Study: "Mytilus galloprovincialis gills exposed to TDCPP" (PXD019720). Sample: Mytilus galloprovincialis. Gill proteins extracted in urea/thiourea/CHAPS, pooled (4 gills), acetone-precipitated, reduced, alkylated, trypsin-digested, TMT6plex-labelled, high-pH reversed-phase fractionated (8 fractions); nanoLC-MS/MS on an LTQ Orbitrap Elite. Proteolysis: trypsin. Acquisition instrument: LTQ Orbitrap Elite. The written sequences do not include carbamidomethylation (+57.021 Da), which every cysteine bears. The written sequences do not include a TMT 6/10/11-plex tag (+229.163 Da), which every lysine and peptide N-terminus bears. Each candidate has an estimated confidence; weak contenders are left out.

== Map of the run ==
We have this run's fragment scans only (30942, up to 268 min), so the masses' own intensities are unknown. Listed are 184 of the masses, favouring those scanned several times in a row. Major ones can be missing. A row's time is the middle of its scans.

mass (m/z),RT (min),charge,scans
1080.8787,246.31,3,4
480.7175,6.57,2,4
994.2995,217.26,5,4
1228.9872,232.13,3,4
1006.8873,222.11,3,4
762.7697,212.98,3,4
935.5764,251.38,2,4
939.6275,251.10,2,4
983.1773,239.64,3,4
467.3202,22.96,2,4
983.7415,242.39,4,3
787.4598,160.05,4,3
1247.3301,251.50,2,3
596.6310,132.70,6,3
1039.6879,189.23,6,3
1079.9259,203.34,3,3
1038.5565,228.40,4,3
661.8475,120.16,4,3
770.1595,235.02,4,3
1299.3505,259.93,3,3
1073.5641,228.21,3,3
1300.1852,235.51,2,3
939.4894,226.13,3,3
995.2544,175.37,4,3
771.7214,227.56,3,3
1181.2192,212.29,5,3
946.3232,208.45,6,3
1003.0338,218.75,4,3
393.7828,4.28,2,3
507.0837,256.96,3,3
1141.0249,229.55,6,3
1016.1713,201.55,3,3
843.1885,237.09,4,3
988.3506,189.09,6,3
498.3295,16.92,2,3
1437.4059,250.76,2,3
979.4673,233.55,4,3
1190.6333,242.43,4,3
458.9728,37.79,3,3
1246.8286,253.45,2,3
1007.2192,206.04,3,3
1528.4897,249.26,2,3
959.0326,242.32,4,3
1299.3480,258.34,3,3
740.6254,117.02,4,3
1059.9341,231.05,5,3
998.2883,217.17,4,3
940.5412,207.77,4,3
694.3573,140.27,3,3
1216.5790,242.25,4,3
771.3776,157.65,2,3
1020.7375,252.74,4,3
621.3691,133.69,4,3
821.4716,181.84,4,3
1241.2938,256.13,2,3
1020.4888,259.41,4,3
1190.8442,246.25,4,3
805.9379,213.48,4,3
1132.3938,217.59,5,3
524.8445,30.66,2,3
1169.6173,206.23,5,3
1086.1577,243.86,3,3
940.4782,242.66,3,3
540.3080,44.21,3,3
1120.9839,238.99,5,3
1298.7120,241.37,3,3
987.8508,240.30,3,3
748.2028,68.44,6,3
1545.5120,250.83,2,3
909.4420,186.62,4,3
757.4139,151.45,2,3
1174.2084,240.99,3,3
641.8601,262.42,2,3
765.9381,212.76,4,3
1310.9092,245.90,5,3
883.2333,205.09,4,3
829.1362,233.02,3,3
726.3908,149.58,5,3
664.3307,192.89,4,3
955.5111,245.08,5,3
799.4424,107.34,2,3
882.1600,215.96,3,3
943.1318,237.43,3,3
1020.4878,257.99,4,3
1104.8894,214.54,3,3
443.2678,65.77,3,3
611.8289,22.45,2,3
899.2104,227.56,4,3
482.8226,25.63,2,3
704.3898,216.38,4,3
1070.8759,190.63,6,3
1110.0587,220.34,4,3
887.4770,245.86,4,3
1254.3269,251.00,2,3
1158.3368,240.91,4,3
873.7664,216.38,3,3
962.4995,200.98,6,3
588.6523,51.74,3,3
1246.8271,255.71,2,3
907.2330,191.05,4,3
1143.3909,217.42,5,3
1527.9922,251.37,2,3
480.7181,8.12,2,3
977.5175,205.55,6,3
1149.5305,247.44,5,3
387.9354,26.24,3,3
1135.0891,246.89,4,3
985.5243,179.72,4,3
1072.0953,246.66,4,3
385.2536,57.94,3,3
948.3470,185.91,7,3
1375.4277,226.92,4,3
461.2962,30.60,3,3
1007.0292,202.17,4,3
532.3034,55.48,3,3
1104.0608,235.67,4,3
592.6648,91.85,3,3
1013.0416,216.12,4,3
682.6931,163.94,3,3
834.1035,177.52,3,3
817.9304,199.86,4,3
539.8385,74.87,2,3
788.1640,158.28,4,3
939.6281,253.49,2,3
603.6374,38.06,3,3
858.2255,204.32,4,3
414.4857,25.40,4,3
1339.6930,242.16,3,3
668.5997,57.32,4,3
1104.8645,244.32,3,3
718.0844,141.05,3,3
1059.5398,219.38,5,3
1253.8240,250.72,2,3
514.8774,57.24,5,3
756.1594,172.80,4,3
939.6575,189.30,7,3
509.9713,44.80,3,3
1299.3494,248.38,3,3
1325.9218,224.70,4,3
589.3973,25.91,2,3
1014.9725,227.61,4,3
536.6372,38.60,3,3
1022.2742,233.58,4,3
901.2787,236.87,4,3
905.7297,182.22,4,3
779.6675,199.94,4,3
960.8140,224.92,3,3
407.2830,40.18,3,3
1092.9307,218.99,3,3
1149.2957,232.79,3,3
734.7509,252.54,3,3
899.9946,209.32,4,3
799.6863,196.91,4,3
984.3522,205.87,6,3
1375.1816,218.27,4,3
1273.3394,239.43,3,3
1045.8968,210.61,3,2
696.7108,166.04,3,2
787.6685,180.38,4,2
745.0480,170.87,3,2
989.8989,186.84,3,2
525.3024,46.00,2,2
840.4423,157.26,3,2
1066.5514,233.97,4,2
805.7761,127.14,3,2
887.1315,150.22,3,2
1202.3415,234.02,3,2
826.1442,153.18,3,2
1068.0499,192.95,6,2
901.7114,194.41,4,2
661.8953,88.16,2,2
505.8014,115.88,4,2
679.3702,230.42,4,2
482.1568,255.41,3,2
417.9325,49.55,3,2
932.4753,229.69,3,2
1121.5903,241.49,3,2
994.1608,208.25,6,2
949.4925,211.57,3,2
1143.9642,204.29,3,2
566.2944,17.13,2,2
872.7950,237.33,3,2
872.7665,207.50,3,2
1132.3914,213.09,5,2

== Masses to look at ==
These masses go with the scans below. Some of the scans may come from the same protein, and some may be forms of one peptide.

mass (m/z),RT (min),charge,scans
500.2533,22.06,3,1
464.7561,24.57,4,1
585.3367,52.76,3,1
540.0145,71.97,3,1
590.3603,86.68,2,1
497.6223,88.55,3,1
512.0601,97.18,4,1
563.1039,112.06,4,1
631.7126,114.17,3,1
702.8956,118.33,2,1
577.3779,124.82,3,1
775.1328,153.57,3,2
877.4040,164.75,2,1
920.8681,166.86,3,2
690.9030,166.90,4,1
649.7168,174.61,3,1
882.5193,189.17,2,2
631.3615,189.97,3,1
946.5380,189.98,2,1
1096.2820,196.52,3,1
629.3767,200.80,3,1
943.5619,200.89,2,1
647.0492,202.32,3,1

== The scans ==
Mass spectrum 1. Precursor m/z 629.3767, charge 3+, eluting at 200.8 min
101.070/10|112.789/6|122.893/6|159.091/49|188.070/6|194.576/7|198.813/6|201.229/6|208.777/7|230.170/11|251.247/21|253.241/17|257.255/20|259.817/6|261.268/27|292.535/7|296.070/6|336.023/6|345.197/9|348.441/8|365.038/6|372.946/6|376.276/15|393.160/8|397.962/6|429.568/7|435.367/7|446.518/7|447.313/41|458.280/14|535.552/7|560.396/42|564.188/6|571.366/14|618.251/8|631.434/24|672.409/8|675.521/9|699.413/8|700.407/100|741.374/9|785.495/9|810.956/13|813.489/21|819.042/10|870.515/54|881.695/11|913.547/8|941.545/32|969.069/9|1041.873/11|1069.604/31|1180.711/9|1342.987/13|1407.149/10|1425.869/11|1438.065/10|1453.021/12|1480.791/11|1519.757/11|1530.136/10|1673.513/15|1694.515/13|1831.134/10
Matches:
* DILEIGAQWAIAK (0.99)
Ions assigned:
imm(Q): 101.070
imm(W): 159.091
intact tag: 230.170
b1: 345.197
y1: 376.276
y2: 447.313
b2: 458.280
y3: 560.396
b3: 571.366
y4: 631.434
a4: 672.409
b4: 700.407
a5: 785.495
b5: 813.489
b6: 870.515
b7: 941.545
b8: 1069.604

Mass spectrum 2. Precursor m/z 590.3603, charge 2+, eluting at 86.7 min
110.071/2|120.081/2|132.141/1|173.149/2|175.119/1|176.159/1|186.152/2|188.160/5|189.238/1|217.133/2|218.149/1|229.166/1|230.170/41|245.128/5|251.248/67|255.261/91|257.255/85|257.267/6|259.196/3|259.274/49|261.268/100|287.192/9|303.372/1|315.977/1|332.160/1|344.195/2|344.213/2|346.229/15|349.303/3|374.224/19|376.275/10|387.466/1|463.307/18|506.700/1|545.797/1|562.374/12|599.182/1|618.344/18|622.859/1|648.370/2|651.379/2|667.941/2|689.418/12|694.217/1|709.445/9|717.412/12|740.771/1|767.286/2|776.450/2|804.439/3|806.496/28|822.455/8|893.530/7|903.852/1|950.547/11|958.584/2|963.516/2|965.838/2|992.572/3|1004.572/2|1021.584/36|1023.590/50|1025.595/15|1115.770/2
Matches:
* GSPFVSK (0.99)
Ions assigned:
imm(F): 120.081
intact tag: 230.170
a1: 259.196
b1: 287.192
int. SPF: 332.160
int. PFV: 344.195
a2: 346.229
b2: 374.224
y1: 376.275
y2: 463.307
y3: 562.374
b4: 618.344
a5: 689.418
y4: 709.445
b5: 717.412
a6: 776.450
b6: 804.439
y5: 806.496
y6: 893.530

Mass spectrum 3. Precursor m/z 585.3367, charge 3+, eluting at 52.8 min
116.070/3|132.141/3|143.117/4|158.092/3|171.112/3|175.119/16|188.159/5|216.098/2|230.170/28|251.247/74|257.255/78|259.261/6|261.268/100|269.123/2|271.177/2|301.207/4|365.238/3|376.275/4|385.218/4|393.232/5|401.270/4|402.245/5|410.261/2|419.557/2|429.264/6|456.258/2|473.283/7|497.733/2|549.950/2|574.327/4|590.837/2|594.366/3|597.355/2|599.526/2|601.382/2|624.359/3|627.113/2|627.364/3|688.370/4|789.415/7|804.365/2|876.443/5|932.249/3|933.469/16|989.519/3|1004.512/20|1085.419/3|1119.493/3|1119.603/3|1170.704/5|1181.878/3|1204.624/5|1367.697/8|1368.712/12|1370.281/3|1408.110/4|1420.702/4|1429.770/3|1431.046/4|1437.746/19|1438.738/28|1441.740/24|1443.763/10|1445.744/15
Matches:
* YKAGSTNTAGGLR (0.99)
Ions assigned:
y1-NH3: 158.092
y1: 175.119
intact tag: 230.170
y2-NH3: 271.177
a1: 365.238
y4-NH3: 385.218
b1: 393.232
y4: 402.245
y5-NH3: 456.258
y5: 473.283
y6: 574.327
b7²⁺: 590.837
y7: 688.370
y8: 789.415
y9: 876.443
y10: 933.469
y11: 1004.512

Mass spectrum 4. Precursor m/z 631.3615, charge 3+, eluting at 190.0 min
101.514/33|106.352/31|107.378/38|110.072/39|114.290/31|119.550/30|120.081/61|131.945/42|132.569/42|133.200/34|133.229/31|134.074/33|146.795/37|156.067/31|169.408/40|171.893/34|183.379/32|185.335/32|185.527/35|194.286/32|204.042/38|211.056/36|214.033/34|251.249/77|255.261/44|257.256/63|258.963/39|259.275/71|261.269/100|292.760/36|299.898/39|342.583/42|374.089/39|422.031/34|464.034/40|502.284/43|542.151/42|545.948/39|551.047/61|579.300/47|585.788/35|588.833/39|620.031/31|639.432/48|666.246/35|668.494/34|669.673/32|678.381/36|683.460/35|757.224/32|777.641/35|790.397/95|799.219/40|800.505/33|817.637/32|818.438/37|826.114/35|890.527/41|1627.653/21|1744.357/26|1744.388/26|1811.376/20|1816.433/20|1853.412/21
Matches:
* DYAPNIVVLITTSTR (0.90)
Ions assigned:
b3: 579.300
y6: 678.381
b5: 790.397
y8: 890.527

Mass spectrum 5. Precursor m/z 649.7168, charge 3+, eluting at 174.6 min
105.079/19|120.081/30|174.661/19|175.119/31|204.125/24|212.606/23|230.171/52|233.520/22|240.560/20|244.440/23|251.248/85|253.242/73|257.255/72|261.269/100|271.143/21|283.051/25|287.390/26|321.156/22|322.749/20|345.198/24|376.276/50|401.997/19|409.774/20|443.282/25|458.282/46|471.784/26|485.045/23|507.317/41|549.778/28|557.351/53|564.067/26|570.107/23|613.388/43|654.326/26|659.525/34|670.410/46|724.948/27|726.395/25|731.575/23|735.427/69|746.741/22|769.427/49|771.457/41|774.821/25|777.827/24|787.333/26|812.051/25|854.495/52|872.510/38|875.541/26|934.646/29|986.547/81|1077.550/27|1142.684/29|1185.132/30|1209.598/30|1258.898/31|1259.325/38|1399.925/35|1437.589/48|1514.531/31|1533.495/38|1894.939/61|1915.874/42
Matches:
* VNIGGTTNLLEVMK (0.99)
Ions assigned:
intact tag: 230.171
y1: 376.276
b2: 443.282
y2: 507.317
b4: 613.388
b5: 670.410
y4: 735.427
b6: 771.457
b7-H2O: 854.495
b7: 872.510
b8: 986.547

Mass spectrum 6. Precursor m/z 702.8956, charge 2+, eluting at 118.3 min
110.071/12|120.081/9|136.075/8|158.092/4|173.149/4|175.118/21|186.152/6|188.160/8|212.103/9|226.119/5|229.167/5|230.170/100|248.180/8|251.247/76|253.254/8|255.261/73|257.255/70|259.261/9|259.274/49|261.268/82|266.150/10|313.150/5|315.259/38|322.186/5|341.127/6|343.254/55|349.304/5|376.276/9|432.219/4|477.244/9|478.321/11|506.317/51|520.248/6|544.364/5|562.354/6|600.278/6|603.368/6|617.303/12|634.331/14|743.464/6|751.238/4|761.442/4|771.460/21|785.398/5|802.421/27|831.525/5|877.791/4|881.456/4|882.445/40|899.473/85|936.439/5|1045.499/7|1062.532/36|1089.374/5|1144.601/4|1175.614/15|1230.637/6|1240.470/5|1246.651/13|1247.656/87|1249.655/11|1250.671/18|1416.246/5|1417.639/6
Matches:
* LYPPAPNTFR (0.99)
Ions assigned:
imm(F): 120.081
imm(Y): 136.075
y1-NH3: 158.092
y1: 175.118
intact tag: 230.170
int. PPA: 266.150
int. PNT: 313.150
a1: 315.259
y2: 322.186
b1: 343.254
int. PPAPN: 477.244
a2: 478.321
b2: 506.317
y4-NH3: 520.248
b3: 603.368
y5-NH3: 617.303
y5: 634.331
a5: 743.464
b5: 771.460
y7-NH3: 785.398
y7: 802.421
y8-H2O: 881.456
y8-NH3: 882.445
y8: 899.473
y9-NH3: 1045.499
y9: 1062.532

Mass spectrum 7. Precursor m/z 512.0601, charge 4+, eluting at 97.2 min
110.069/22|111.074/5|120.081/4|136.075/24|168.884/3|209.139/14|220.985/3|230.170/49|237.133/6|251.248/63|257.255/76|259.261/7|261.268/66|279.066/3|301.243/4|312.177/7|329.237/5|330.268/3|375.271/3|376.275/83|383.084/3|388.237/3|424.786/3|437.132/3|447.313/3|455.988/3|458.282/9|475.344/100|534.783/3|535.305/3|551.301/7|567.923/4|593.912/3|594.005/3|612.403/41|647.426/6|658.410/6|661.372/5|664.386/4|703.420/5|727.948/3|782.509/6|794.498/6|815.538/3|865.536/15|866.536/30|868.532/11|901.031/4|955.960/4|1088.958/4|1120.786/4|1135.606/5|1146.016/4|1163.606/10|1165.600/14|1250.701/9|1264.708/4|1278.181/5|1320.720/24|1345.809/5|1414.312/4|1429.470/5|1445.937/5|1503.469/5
Matches:
* VEKPGMYGIHVK (0.99)
Ions assigned:
imm(H): 110.069
imm(Y): 136.075
intact tag: 230.170
a1: 301.243
b1: 329.237
y1: 376.275
b2: 458.282
y2: 475.344
y3: 612.403
y5: 782.509
b3: 815.538

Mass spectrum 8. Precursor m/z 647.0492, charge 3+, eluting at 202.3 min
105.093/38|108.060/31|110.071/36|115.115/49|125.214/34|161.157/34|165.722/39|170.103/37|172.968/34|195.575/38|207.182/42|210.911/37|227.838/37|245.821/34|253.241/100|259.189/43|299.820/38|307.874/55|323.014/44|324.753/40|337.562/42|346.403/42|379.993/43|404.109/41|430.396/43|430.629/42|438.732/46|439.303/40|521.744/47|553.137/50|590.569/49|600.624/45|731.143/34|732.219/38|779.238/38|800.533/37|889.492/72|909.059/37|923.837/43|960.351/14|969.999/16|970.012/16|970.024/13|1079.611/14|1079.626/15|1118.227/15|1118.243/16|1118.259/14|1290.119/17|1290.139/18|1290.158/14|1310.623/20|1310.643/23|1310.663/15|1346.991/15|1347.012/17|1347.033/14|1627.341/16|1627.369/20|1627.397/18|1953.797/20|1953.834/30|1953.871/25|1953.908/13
Matches: no confident match

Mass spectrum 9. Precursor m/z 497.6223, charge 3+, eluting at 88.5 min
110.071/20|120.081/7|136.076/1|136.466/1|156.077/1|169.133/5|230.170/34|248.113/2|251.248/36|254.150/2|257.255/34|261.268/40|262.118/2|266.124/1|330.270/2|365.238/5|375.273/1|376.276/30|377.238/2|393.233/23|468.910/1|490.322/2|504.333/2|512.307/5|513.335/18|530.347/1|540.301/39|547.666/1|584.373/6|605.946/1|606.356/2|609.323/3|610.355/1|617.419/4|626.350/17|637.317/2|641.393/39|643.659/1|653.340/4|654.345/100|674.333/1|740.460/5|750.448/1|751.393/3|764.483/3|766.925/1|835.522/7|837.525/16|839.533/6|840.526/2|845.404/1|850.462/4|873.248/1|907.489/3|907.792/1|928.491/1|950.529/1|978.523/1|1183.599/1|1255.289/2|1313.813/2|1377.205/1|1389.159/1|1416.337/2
Matches:
* YFNPVGAHK (0.99)
Ions assigned:
imm(H): 110.071
imm(F): 120.081
imm(Y): 136.076
intact tag: 230.170
int. PVG: 254.150
int. FN: 262.118
int. GAH: 266.124
a1: 365.238
y1: 376.276
b1: 393.233
a2: 512.307
y2: 513.335
b2: 540.301
y3: 584.373
a3: 626.350
b3-NH3: 637.317
y4: 641.393
b3: 654.345
y5: 740.460
b4: 751.393
b5: 850.462
b6: 907.489
a7: 950.529
b7: 978.523

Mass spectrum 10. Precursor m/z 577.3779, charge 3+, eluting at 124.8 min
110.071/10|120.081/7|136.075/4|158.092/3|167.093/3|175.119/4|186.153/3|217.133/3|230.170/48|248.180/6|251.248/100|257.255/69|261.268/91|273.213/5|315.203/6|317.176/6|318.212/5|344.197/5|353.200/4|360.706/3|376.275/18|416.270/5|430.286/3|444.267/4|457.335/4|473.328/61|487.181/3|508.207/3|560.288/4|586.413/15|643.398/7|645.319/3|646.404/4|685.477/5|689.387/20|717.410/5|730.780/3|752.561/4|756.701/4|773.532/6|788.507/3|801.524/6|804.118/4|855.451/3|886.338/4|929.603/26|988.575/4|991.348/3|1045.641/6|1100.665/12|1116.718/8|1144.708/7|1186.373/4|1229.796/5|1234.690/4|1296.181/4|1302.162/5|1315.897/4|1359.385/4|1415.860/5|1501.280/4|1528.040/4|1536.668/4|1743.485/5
Matches:
* DVKPFVLPK (0.99)
Ions assigned:
imm(F): 120.081
intact tag: 230.170
int. PFV: 344.197
y1: 376.275
a2: 416.270
b2: 444.267
y2: 473.328
y3: 586.413
y4: 685.477
a3: 773.532
b3: 801.524
y6: 929.603
b5: 1045.641
a6: 1116.718
b6: 1144.708

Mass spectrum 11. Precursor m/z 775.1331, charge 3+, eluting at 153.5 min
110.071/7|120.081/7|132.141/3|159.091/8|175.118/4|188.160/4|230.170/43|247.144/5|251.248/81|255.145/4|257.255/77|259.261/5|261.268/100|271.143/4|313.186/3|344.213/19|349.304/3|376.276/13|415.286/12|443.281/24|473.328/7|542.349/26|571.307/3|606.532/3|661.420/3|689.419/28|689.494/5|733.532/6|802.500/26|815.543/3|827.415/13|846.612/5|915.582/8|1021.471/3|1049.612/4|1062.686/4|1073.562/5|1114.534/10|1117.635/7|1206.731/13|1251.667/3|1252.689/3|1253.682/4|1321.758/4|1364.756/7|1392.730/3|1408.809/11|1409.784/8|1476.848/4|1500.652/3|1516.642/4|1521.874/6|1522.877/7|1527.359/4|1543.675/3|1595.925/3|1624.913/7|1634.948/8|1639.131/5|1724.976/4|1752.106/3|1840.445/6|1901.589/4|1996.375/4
Matches:
* NVVFLLSDGSTDIKK (0.99)
Ions assigned:
imm(F): 120.081
intact tag: 230.170
b1: 344.213
y1: 376.276
a2: 415.286
b2: 443.281
b3: 542.349
a4: 661.420
b4: 689.419
y2: 733.532
b5: 802.500
y3: 846.612
b6: 915.582
y5: 1062.686
b8: 1117.635
y7: 1206.731
y8: 1321.758
y9: 1408.809
y10: 1521.874
y10 13C: 1522.877
y11: 1634.948

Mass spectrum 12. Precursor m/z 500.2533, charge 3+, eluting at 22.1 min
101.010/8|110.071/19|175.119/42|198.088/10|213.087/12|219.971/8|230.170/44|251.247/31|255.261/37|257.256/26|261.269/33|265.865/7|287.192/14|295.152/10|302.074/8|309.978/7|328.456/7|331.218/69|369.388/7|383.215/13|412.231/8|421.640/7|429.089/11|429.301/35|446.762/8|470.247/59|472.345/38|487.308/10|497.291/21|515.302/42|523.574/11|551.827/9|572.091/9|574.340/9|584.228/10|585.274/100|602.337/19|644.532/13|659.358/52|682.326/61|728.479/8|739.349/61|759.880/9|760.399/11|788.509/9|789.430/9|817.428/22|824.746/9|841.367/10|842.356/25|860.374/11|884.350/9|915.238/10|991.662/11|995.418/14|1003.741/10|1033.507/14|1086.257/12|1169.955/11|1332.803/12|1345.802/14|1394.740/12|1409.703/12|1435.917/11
Matches:
* TPSSGTGPDSAHR (0.99)
Ions assigned:
imm(H): 110.071
y1: 175.119
int. PD: 213.087
intact tag: 230.170
y2-NH3: 295.152
b1: 331.218
y3: 383.215
y4: 470.247
a3: 487.308
b3-H2O: 497.291
b3: 515.302
a4: 574.340
y5: 585.274
b4: 602.337
b5: 659.358
y6: 682.326
y7: 739.349
b6: 760.399
a7: 789.430
b7: 817.428

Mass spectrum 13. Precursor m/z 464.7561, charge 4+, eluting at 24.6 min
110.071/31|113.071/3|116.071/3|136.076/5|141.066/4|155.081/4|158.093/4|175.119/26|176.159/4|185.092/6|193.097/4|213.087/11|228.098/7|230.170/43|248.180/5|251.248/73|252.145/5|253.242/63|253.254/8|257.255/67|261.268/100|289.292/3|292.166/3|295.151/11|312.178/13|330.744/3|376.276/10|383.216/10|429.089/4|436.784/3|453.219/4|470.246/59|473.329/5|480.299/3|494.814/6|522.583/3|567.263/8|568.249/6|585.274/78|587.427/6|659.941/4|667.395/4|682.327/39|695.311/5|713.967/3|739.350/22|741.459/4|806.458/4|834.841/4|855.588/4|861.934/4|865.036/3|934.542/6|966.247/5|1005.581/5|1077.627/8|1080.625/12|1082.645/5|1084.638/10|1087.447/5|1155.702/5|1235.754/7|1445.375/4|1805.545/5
Against scan 12, this peptide measures about 357.26 Da heavier. Recurring here: scan 12's y1, y3, y4, y5, y6 and y7.
Matches:
* KTPSSGTGPDSAHR (0.99)
Ions assigned:
imm(H): 110.071
y1-NH3: 158.093
y1: 175.119
intact tag: 230.170
y2-NH3: 295.151
y2: 312.178
y3: 383.216
b4²⁺: 436.784
y4-NH3: 453.219
y4: 470.246
b5²⁺: 480.299
y5-H2O: 567.263
y5-NH3: 568.249
y5: 585.274
b1: 587.427
y6: 682.327
y7: 739.350

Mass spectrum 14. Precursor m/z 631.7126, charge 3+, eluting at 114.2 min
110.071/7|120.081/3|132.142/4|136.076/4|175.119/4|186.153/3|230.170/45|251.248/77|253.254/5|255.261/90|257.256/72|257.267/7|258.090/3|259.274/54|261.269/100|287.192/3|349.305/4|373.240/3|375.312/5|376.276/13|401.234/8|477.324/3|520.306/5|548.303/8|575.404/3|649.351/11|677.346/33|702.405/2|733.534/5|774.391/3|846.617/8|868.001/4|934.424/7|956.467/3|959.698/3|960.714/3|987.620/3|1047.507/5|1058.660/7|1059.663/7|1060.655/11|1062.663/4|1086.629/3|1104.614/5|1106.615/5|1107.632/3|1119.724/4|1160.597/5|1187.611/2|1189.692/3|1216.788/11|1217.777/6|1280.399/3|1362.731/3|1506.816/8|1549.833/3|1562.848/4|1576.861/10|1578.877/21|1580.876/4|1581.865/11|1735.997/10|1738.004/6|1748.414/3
Matches:
* GNFEPCILKK (0.99)
Ions assigned:
imm(F): 120.081
intact tag: 230.170
b1: 287.192
a2: 373.240
y1: 376.276
b2: 401.234
a3: 520.306
b3: 548.303
a4: 649.351
b4: 677.346
y2: 733.534
b5: 774.391
y3: 846.617
b6: 934.424
y4: 959.698
b7: 1047.507
y5: 1119.724
b8: 1160.597
y6: 1216.788

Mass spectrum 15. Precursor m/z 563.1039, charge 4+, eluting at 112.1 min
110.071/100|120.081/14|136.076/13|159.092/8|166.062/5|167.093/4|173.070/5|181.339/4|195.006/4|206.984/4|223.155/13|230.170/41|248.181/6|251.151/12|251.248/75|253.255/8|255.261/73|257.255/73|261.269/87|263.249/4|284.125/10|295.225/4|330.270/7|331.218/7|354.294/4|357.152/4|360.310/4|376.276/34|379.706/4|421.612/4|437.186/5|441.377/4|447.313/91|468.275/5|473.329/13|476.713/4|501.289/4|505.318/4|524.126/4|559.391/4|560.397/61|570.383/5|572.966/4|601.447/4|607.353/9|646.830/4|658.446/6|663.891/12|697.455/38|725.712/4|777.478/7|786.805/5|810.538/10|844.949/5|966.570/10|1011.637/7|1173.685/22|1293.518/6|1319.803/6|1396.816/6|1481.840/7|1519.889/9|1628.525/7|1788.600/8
Matches:
* TGQGKPGELLIHIAK (0.99)
Ions assigned:
imm(H): 110.071
intact tag: 230.170
int. PGE: 284.125
b1: 331.218
y1: 376.276
y2: 447.313
b6-H2O²⁺: 505.318
y3: 560.397
b8²⁺: 607.353
b9²⁺: 663.891
y4: 697.455
y5: 810.538

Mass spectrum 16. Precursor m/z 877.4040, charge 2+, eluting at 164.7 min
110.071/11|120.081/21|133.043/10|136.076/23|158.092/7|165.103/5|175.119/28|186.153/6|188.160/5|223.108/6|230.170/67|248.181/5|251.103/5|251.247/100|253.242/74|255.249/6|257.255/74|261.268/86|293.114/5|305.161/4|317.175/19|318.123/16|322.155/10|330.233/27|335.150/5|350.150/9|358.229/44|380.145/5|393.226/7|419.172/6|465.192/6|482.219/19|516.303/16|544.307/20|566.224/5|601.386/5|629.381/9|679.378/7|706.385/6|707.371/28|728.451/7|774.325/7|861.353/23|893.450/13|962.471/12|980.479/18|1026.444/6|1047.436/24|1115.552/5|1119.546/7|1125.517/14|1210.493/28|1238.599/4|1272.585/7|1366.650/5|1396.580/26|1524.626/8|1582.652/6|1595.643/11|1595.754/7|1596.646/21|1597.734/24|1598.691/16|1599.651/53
Matches:
* QWYWSYEFCR (0.99)
Ions assigned:
imm(F): 120.081
imm(C(cam)): 133.043
imm(Y): 136.076
y1-NH3: 158.092
y1: 175.119
intact tag: 230.170
y2-NH3: 318.123
a1: 330.233
y2: 335.150
b1: 358.229
int. SYE: 380.145
y3-NH3: 465.192
y3: 482.219
b2: 544.307
int. WSYE: 566.224
a3: 679.378
b3: 707.371
y5: 774.325
y6: 861.353
b4: 893.450
b5-H2O: 962.471
b5: 980.479
y7: 1047.436
y8: 1210.493
b7: 1272.585
y9: 1396.580

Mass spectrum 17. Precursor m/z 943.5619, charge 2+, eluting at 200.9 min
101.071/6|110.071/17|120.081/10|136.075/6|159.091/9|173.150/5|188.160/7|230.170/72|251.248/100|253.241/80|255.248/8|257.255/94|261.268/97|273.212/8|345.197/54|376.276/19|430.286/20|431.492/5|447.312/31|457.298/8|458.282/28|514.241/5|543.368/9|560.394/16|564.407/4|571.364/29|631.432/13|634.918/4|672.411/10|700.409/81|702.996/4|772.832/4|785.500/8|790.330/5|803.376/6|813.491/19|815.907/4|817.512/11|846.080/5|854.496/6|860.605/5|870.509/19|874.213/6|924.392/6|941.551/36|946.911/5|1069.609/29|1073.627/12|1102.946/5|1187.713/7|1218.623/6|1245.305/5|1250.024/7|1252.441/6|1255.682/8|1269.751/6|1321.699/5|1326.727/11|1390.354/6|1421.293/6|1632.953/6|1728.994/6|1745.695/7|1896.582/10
The same neutral mass as scan 1, in a different charge state and at about the same time. Shared peaks include that scan's b5, b6, b7, b8, y1, y2, y3 and y4.
Matches:
* DILEIGAQWAIAK (0.99)
Ions assigned:
imm(Q): 101.071
imm(W): 159.091
intact tag: 230.170
b1: 345.197
y1: 376.276
a2: 430.286
y2: 447.312
b2: 458.282
a3: 543.368
y3: 560.394
b3: 571.364
y4: 631.432
a4: 672.411
b4: 700.409
a5: 785.500
b5: 813.491
y5: 817.512
b6: 870.509
b7: 941.551
b8: 1069.609
y8: 1073.627
b9: 1255.682
b10: 1326.727

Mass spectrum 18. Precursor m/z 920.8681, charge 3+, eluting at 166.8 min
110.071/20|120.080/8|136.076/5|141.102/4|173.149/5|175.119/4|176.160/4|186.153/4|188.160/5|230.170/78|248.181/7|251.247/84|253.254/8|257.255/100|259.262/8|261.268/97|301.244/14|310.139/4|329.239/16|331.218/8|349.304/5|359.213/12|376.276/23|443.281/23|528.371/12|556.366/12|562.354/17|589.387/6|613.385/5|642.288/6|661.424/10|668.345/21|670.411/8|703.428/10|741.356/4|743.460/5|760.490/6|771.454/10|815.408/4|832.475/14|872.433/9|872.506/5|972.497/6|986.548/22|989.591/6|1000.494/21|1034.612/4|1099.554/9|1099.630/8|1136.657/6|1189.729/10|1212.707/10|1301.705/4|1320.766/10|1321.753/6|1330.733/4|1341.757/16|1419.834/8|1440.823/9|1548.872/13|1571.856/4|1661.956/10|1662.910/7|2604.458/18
Against scan 5, this peptide measures about 813.45 Da heavier. The peaks in common include that scan's b2, b4, b5, b6, b7, b8 and y1. Moved by the same mass: scan 5's y2 to 1320.766 (y7 here), y4 to 1548.872 (y9 here).
Matches:
* VNIGGTTNLLEVMKENNVK (0.99)
Ions assigned:
intact tag: 230.170
a1: 301.244
b1: 329.239
y1: 376.276
b2: 443.281
a3: 528.371
b3: 556.366
y3: 589.387
b4: 613.385
b5: 670.411
y4: 703.428
a6: 743.460
b6: 771.454
y5: 832.475
b7: 872.506
b8: 986.548
b9: 1099.630
y6: 1189.729
b10: 1212.707
y7: 1320.766
b11: 1341.757
y8: 1419.834
b12: 1440.823
y9: 1548.872
b13: 1571.856
y10: 1661.956

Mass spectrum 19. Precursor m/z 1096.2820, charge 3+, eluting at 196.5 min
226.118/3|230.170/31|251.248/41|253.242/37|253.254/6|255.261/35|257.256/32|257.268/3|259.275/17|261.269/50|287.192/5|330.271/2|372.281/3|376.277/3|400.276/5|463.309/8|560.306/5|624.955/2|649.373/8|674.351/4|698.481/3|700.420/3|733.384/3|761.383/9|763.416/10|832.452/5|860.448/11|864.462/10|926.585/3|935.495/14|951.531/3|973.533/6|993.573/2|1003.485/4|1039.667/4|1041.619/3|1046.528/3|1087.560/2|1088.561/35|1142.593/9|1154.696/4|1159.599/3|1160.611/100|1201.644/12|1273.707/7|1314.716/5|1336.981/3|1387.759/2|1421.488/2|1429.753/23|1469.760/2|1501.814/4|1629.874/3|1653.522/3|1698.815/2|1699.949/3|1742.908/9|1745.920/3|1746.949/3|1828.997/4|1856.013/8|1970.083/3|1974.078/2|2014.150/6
Matches:
* GICNSVLDILDKNLIPQATNGESK (0.99)
Ions assigned:
int. PQ: 226.118
intact tag: 230.170
b1: 287.192
a2: 372.281
y1: 376.277
b2: 400.276
y2: 463.309
b3: 560.306
y4: 649.373
b4: 674.351
int. KNLI: 698.481
int. LDKN: 700.420
a5: 733.384
b5: 761.383
y5: 763.416
a6: 832.452
b6: 860.448
y6: 864.462
y7: 935.495
b7: 973.533
y8-NH3: 1046.528
b8: 1088.561
y9-H2O: 1142.593
y9: 1160.611
b9: 1201.644
y10: 1273.707
b10: 1314.716
b11: 1429.753
b14: 2014.150

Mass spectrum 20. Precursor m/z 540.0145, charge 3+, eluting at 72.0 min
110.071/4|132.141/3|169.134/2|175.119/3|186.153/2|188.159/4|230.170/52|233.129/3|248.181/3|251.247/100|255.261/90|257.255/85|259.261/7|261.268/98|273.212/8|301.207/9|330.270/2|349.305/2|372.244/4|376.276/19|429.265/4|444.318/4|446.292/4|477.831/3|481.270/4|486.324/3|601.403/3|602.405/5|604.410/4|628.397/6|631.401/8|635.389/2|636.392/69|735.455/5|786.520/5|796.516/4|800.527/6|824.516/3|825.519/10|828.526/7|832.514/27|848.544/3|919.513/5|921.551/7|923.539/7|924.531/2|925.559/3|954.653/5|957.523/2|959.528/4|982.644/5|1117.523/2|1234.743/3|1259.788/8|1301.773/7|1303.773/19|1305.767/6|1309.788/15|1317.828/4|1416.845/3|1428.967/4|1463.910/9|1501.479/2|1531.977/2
Matches:
* AAGKPVPYK (0.99)
Ions assigned:
intact tag: 230.170
a1: 273.212
b1: 301.207
b2: 372.244
y1: 376.276
b3: 429.265
y3: 636.392
y4: 735.455
b4: 786.520
y5: 832.514
a6: 954.653
b6: 982.644
y8: 1317.828

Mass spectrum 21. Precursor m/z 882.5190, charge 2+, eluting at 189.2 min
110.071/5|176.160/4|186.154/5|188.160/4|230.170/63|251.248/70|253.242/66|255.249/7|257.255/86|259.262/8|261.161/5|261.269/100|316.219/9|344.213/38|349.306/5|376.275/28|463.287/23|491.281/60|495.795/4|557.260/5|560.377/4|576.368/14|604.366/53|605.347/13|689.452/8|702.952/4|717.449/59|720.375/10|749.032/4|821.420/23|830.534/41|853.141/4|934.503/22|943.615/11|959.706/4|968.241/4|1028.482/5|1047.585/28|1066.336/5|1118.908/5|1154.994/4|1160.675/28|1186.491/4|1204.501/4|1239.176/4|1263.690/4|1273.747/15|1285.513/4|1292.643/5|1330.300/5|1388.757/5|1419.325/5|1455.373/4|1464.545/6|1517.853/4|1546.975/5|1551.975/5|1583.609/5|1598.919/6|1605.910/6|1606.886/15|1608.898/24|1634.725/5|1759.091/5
Matches:
* NFILLLTDNDK (0.99)
Ions assigned:
intact tag: 230.170
int. FI: 261.161
a1: 316.219
b1: 344.213
y1: 376.275
a2: 463.287
b2: 491.281
a3: 576.368
b3: 604.366
y3: 605.347
a4: 689.452
b4: 717.449
y4: 720.375
y5: 821.420
b5: 830.534
y6: 934.503
b6: 943.615
y7: 1047.585
y8: 1160.675
b10: 1388.757

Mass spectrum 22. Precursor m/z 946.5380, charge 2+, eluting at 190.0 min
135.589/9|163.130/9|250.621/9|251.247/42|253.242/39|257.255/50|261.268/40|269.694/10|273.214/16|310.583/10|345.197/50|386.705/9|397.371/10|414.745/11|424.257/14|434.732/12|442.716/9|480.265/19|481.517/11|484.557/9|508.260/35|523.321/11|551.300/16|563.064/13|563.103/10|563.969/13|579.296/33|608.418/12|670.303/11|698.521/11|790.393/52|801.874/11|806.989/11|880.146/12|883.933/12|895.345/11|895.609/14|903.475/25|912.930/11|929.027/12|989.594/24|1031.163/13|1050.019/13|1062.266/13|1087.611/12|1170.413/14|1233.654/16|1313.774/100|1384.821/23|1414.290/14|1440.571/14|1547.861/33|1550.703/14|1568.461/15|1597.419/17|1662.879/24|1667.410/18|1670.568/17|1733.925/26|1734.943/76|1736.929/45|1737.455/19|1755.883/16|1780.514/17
Matches:
* DYAPNIVVLITTSTR (0.90)
Ions assigned:
b1: 345.197
int. PNIV: 424.257
a2: 480.265
b2: 508.260
int. PNIVV: 523.321
a3: 551.300
b3: 579.296
b5: 790.393
b6: 903.475
y9: 989.594
y12: 1313.774
y13: 1384.821
y14: 1547.861

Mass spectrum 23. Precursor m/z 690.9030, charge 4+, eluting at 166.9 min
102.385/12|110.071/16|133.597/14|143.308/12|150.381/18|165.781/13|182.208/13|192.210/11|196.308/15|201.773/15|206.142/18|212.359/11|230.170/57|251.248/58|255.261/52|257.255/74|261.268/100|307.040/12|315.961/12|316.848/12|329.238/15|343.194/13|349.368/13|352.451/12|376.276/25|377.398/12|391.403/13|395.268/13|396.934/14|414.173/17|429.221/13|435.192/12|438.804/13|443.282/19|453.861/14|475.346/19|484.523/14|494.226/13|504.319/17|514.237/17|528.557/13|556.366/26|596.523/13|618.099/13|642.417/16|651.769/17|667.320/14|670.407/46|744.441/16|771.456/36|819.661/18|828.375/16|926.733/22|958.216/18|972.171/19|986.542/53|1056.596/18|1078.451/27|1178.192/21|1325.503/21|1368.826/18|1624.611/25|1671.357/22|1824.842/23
Same neutral mass as scan 18, at another charge and at about the same time. The peaks in common include that scan's b1, b2, b3, b5, b6, b8 and y1.
Matches:
* VNIGGTTNLLEVMKENNVK (0.90)
Ions assigned:
intact tag: 230.170
b1: 329.238
y1: 376.276
b2: 443.282
y2: 475.346
b3: 556.366
a5: 642.417
b5: 670.407
b6: 771.456
b8: 986.542

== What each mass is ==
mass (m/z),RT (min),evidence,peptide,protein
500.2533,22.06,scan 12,TPSSGTGPDSAHR,Metalloendopeptidase (A0A8B6BG18)
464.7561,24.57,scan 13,KTPSSGTGPDSAHR,Metalloendopeptidase (A0A8B6BG18)
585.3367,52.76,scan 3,YKAGSTNTAGGLR,"Collagen, type VI, alpha (A0A8B6H779)"
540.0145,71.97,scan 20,AAGKPVPYK,UDP-glucose 4-epimerase (A0A8B6EYS4)
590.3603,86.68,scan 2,GSPFVSK,Filamin (A0A8B6H907)
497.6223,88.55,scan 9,YFNPVGAHK,UDP-glucose 4-epimerase (A0A8B6EYS4)
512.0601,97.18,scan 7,VEKPGMYGIHVK,Filamin (A0A8B6H907)
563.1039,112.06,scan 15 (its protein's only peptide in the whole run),TGQGKPGELLIHIAK,UspA domain-containing protein (A0A8B6H5R0) (rests on one peptide)
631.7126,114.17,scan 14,GNFEPCILKK,Filamin (A0A8B6H907)
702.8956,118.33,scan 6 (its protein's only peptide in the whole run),LYPPAPNTFR,Cholesterol 24-hydroxylase (A0A8B6GZJ7) (rests on one peptide)
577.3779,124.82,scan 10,DVKPFVLPK,Poly(U)-binding-splicing factor PUF60 (A0A8B6D4J5)
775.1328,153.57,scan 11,NVVFLLSDGSTDIKK,"Collagen, type VI, alpha (A0A8B6H779)"
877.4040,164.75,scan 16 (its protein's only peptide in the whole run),QWYWSYEFCR,COII (rests on one peptide)
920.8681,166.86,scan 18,VNIGGTTNLLEVMKENNVK,UDP-glucose 4-epimerase (A0A8B6EYS4)
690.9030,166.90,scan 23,VNIGGTTNLLEVMKENNVK,UDP-glucose 4-epimerase (A0A8B6EYS4)
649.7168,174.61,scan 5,VNIGGTTNLLEVMK,UDP-glucose 4-epimerase (A0A8B6EYS4)
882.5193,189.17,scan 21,NFILLLTDNDK,"Collagen, type VI, alpha (A0A8B6H779)"
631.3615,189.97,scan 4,DYAPNIVVLITTSTR,"Collagen, type VI, alpha (A0A8B6H779)"
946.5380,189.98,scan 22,DYAPNIVVLITTSTR,"Collagen, type VI, alpha (A0A8B6H779)"
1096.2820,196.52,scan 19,GICNSVLDILDKNLIPQATNGESK,14-3-3 protein epsilon (A0A8B6GKK5)
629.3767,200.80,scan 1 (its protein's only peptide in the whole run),DILEIGAQWAIAK,26S proteasome non-ATPase regulatory subunit 8 (A0A8B6CYZ6) (rests on one peptide)
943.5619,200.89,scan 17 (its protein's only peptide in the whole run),DILEIGAQWAIAK,26S proteasome non-ATPase regulatory subunit 8 (A0A8B6CYZ6) (rests on one peptide)
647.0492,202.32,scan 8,unassigned,-

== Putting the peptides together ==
- Scans 2, 7 and 14: 3 peptides of Filamin (MGAL_10B076693, A0A8B6H907). These scans cover residues 158-164, 204-213 and 513-524 of its 855 residues.
- Scans 3, 4, 11, 21 and 22: 4 peptides of Collagen, type VI, alpha (MGAL_10B022863, A0A8B6H779). These scans cover residues 4802-4812, 5691-5705, 5910-5924 and 6334-6346 of its 6443 residues.
- Scans 5, 9, 18, 20 and 23: 4 peptides of UDP-glucose 4-epimerase (MGAL_10B002216, A0A8B6EYS4). These scans cover residues 130-148, 208-216 and 310-318 of its 374 residues.
- Scans 12 and 13: 2 peptides of Metalloendopeptidase (MGAL_10B067281, A0A8B6BG18). These scans cover residues 372-385 of its 919 residues.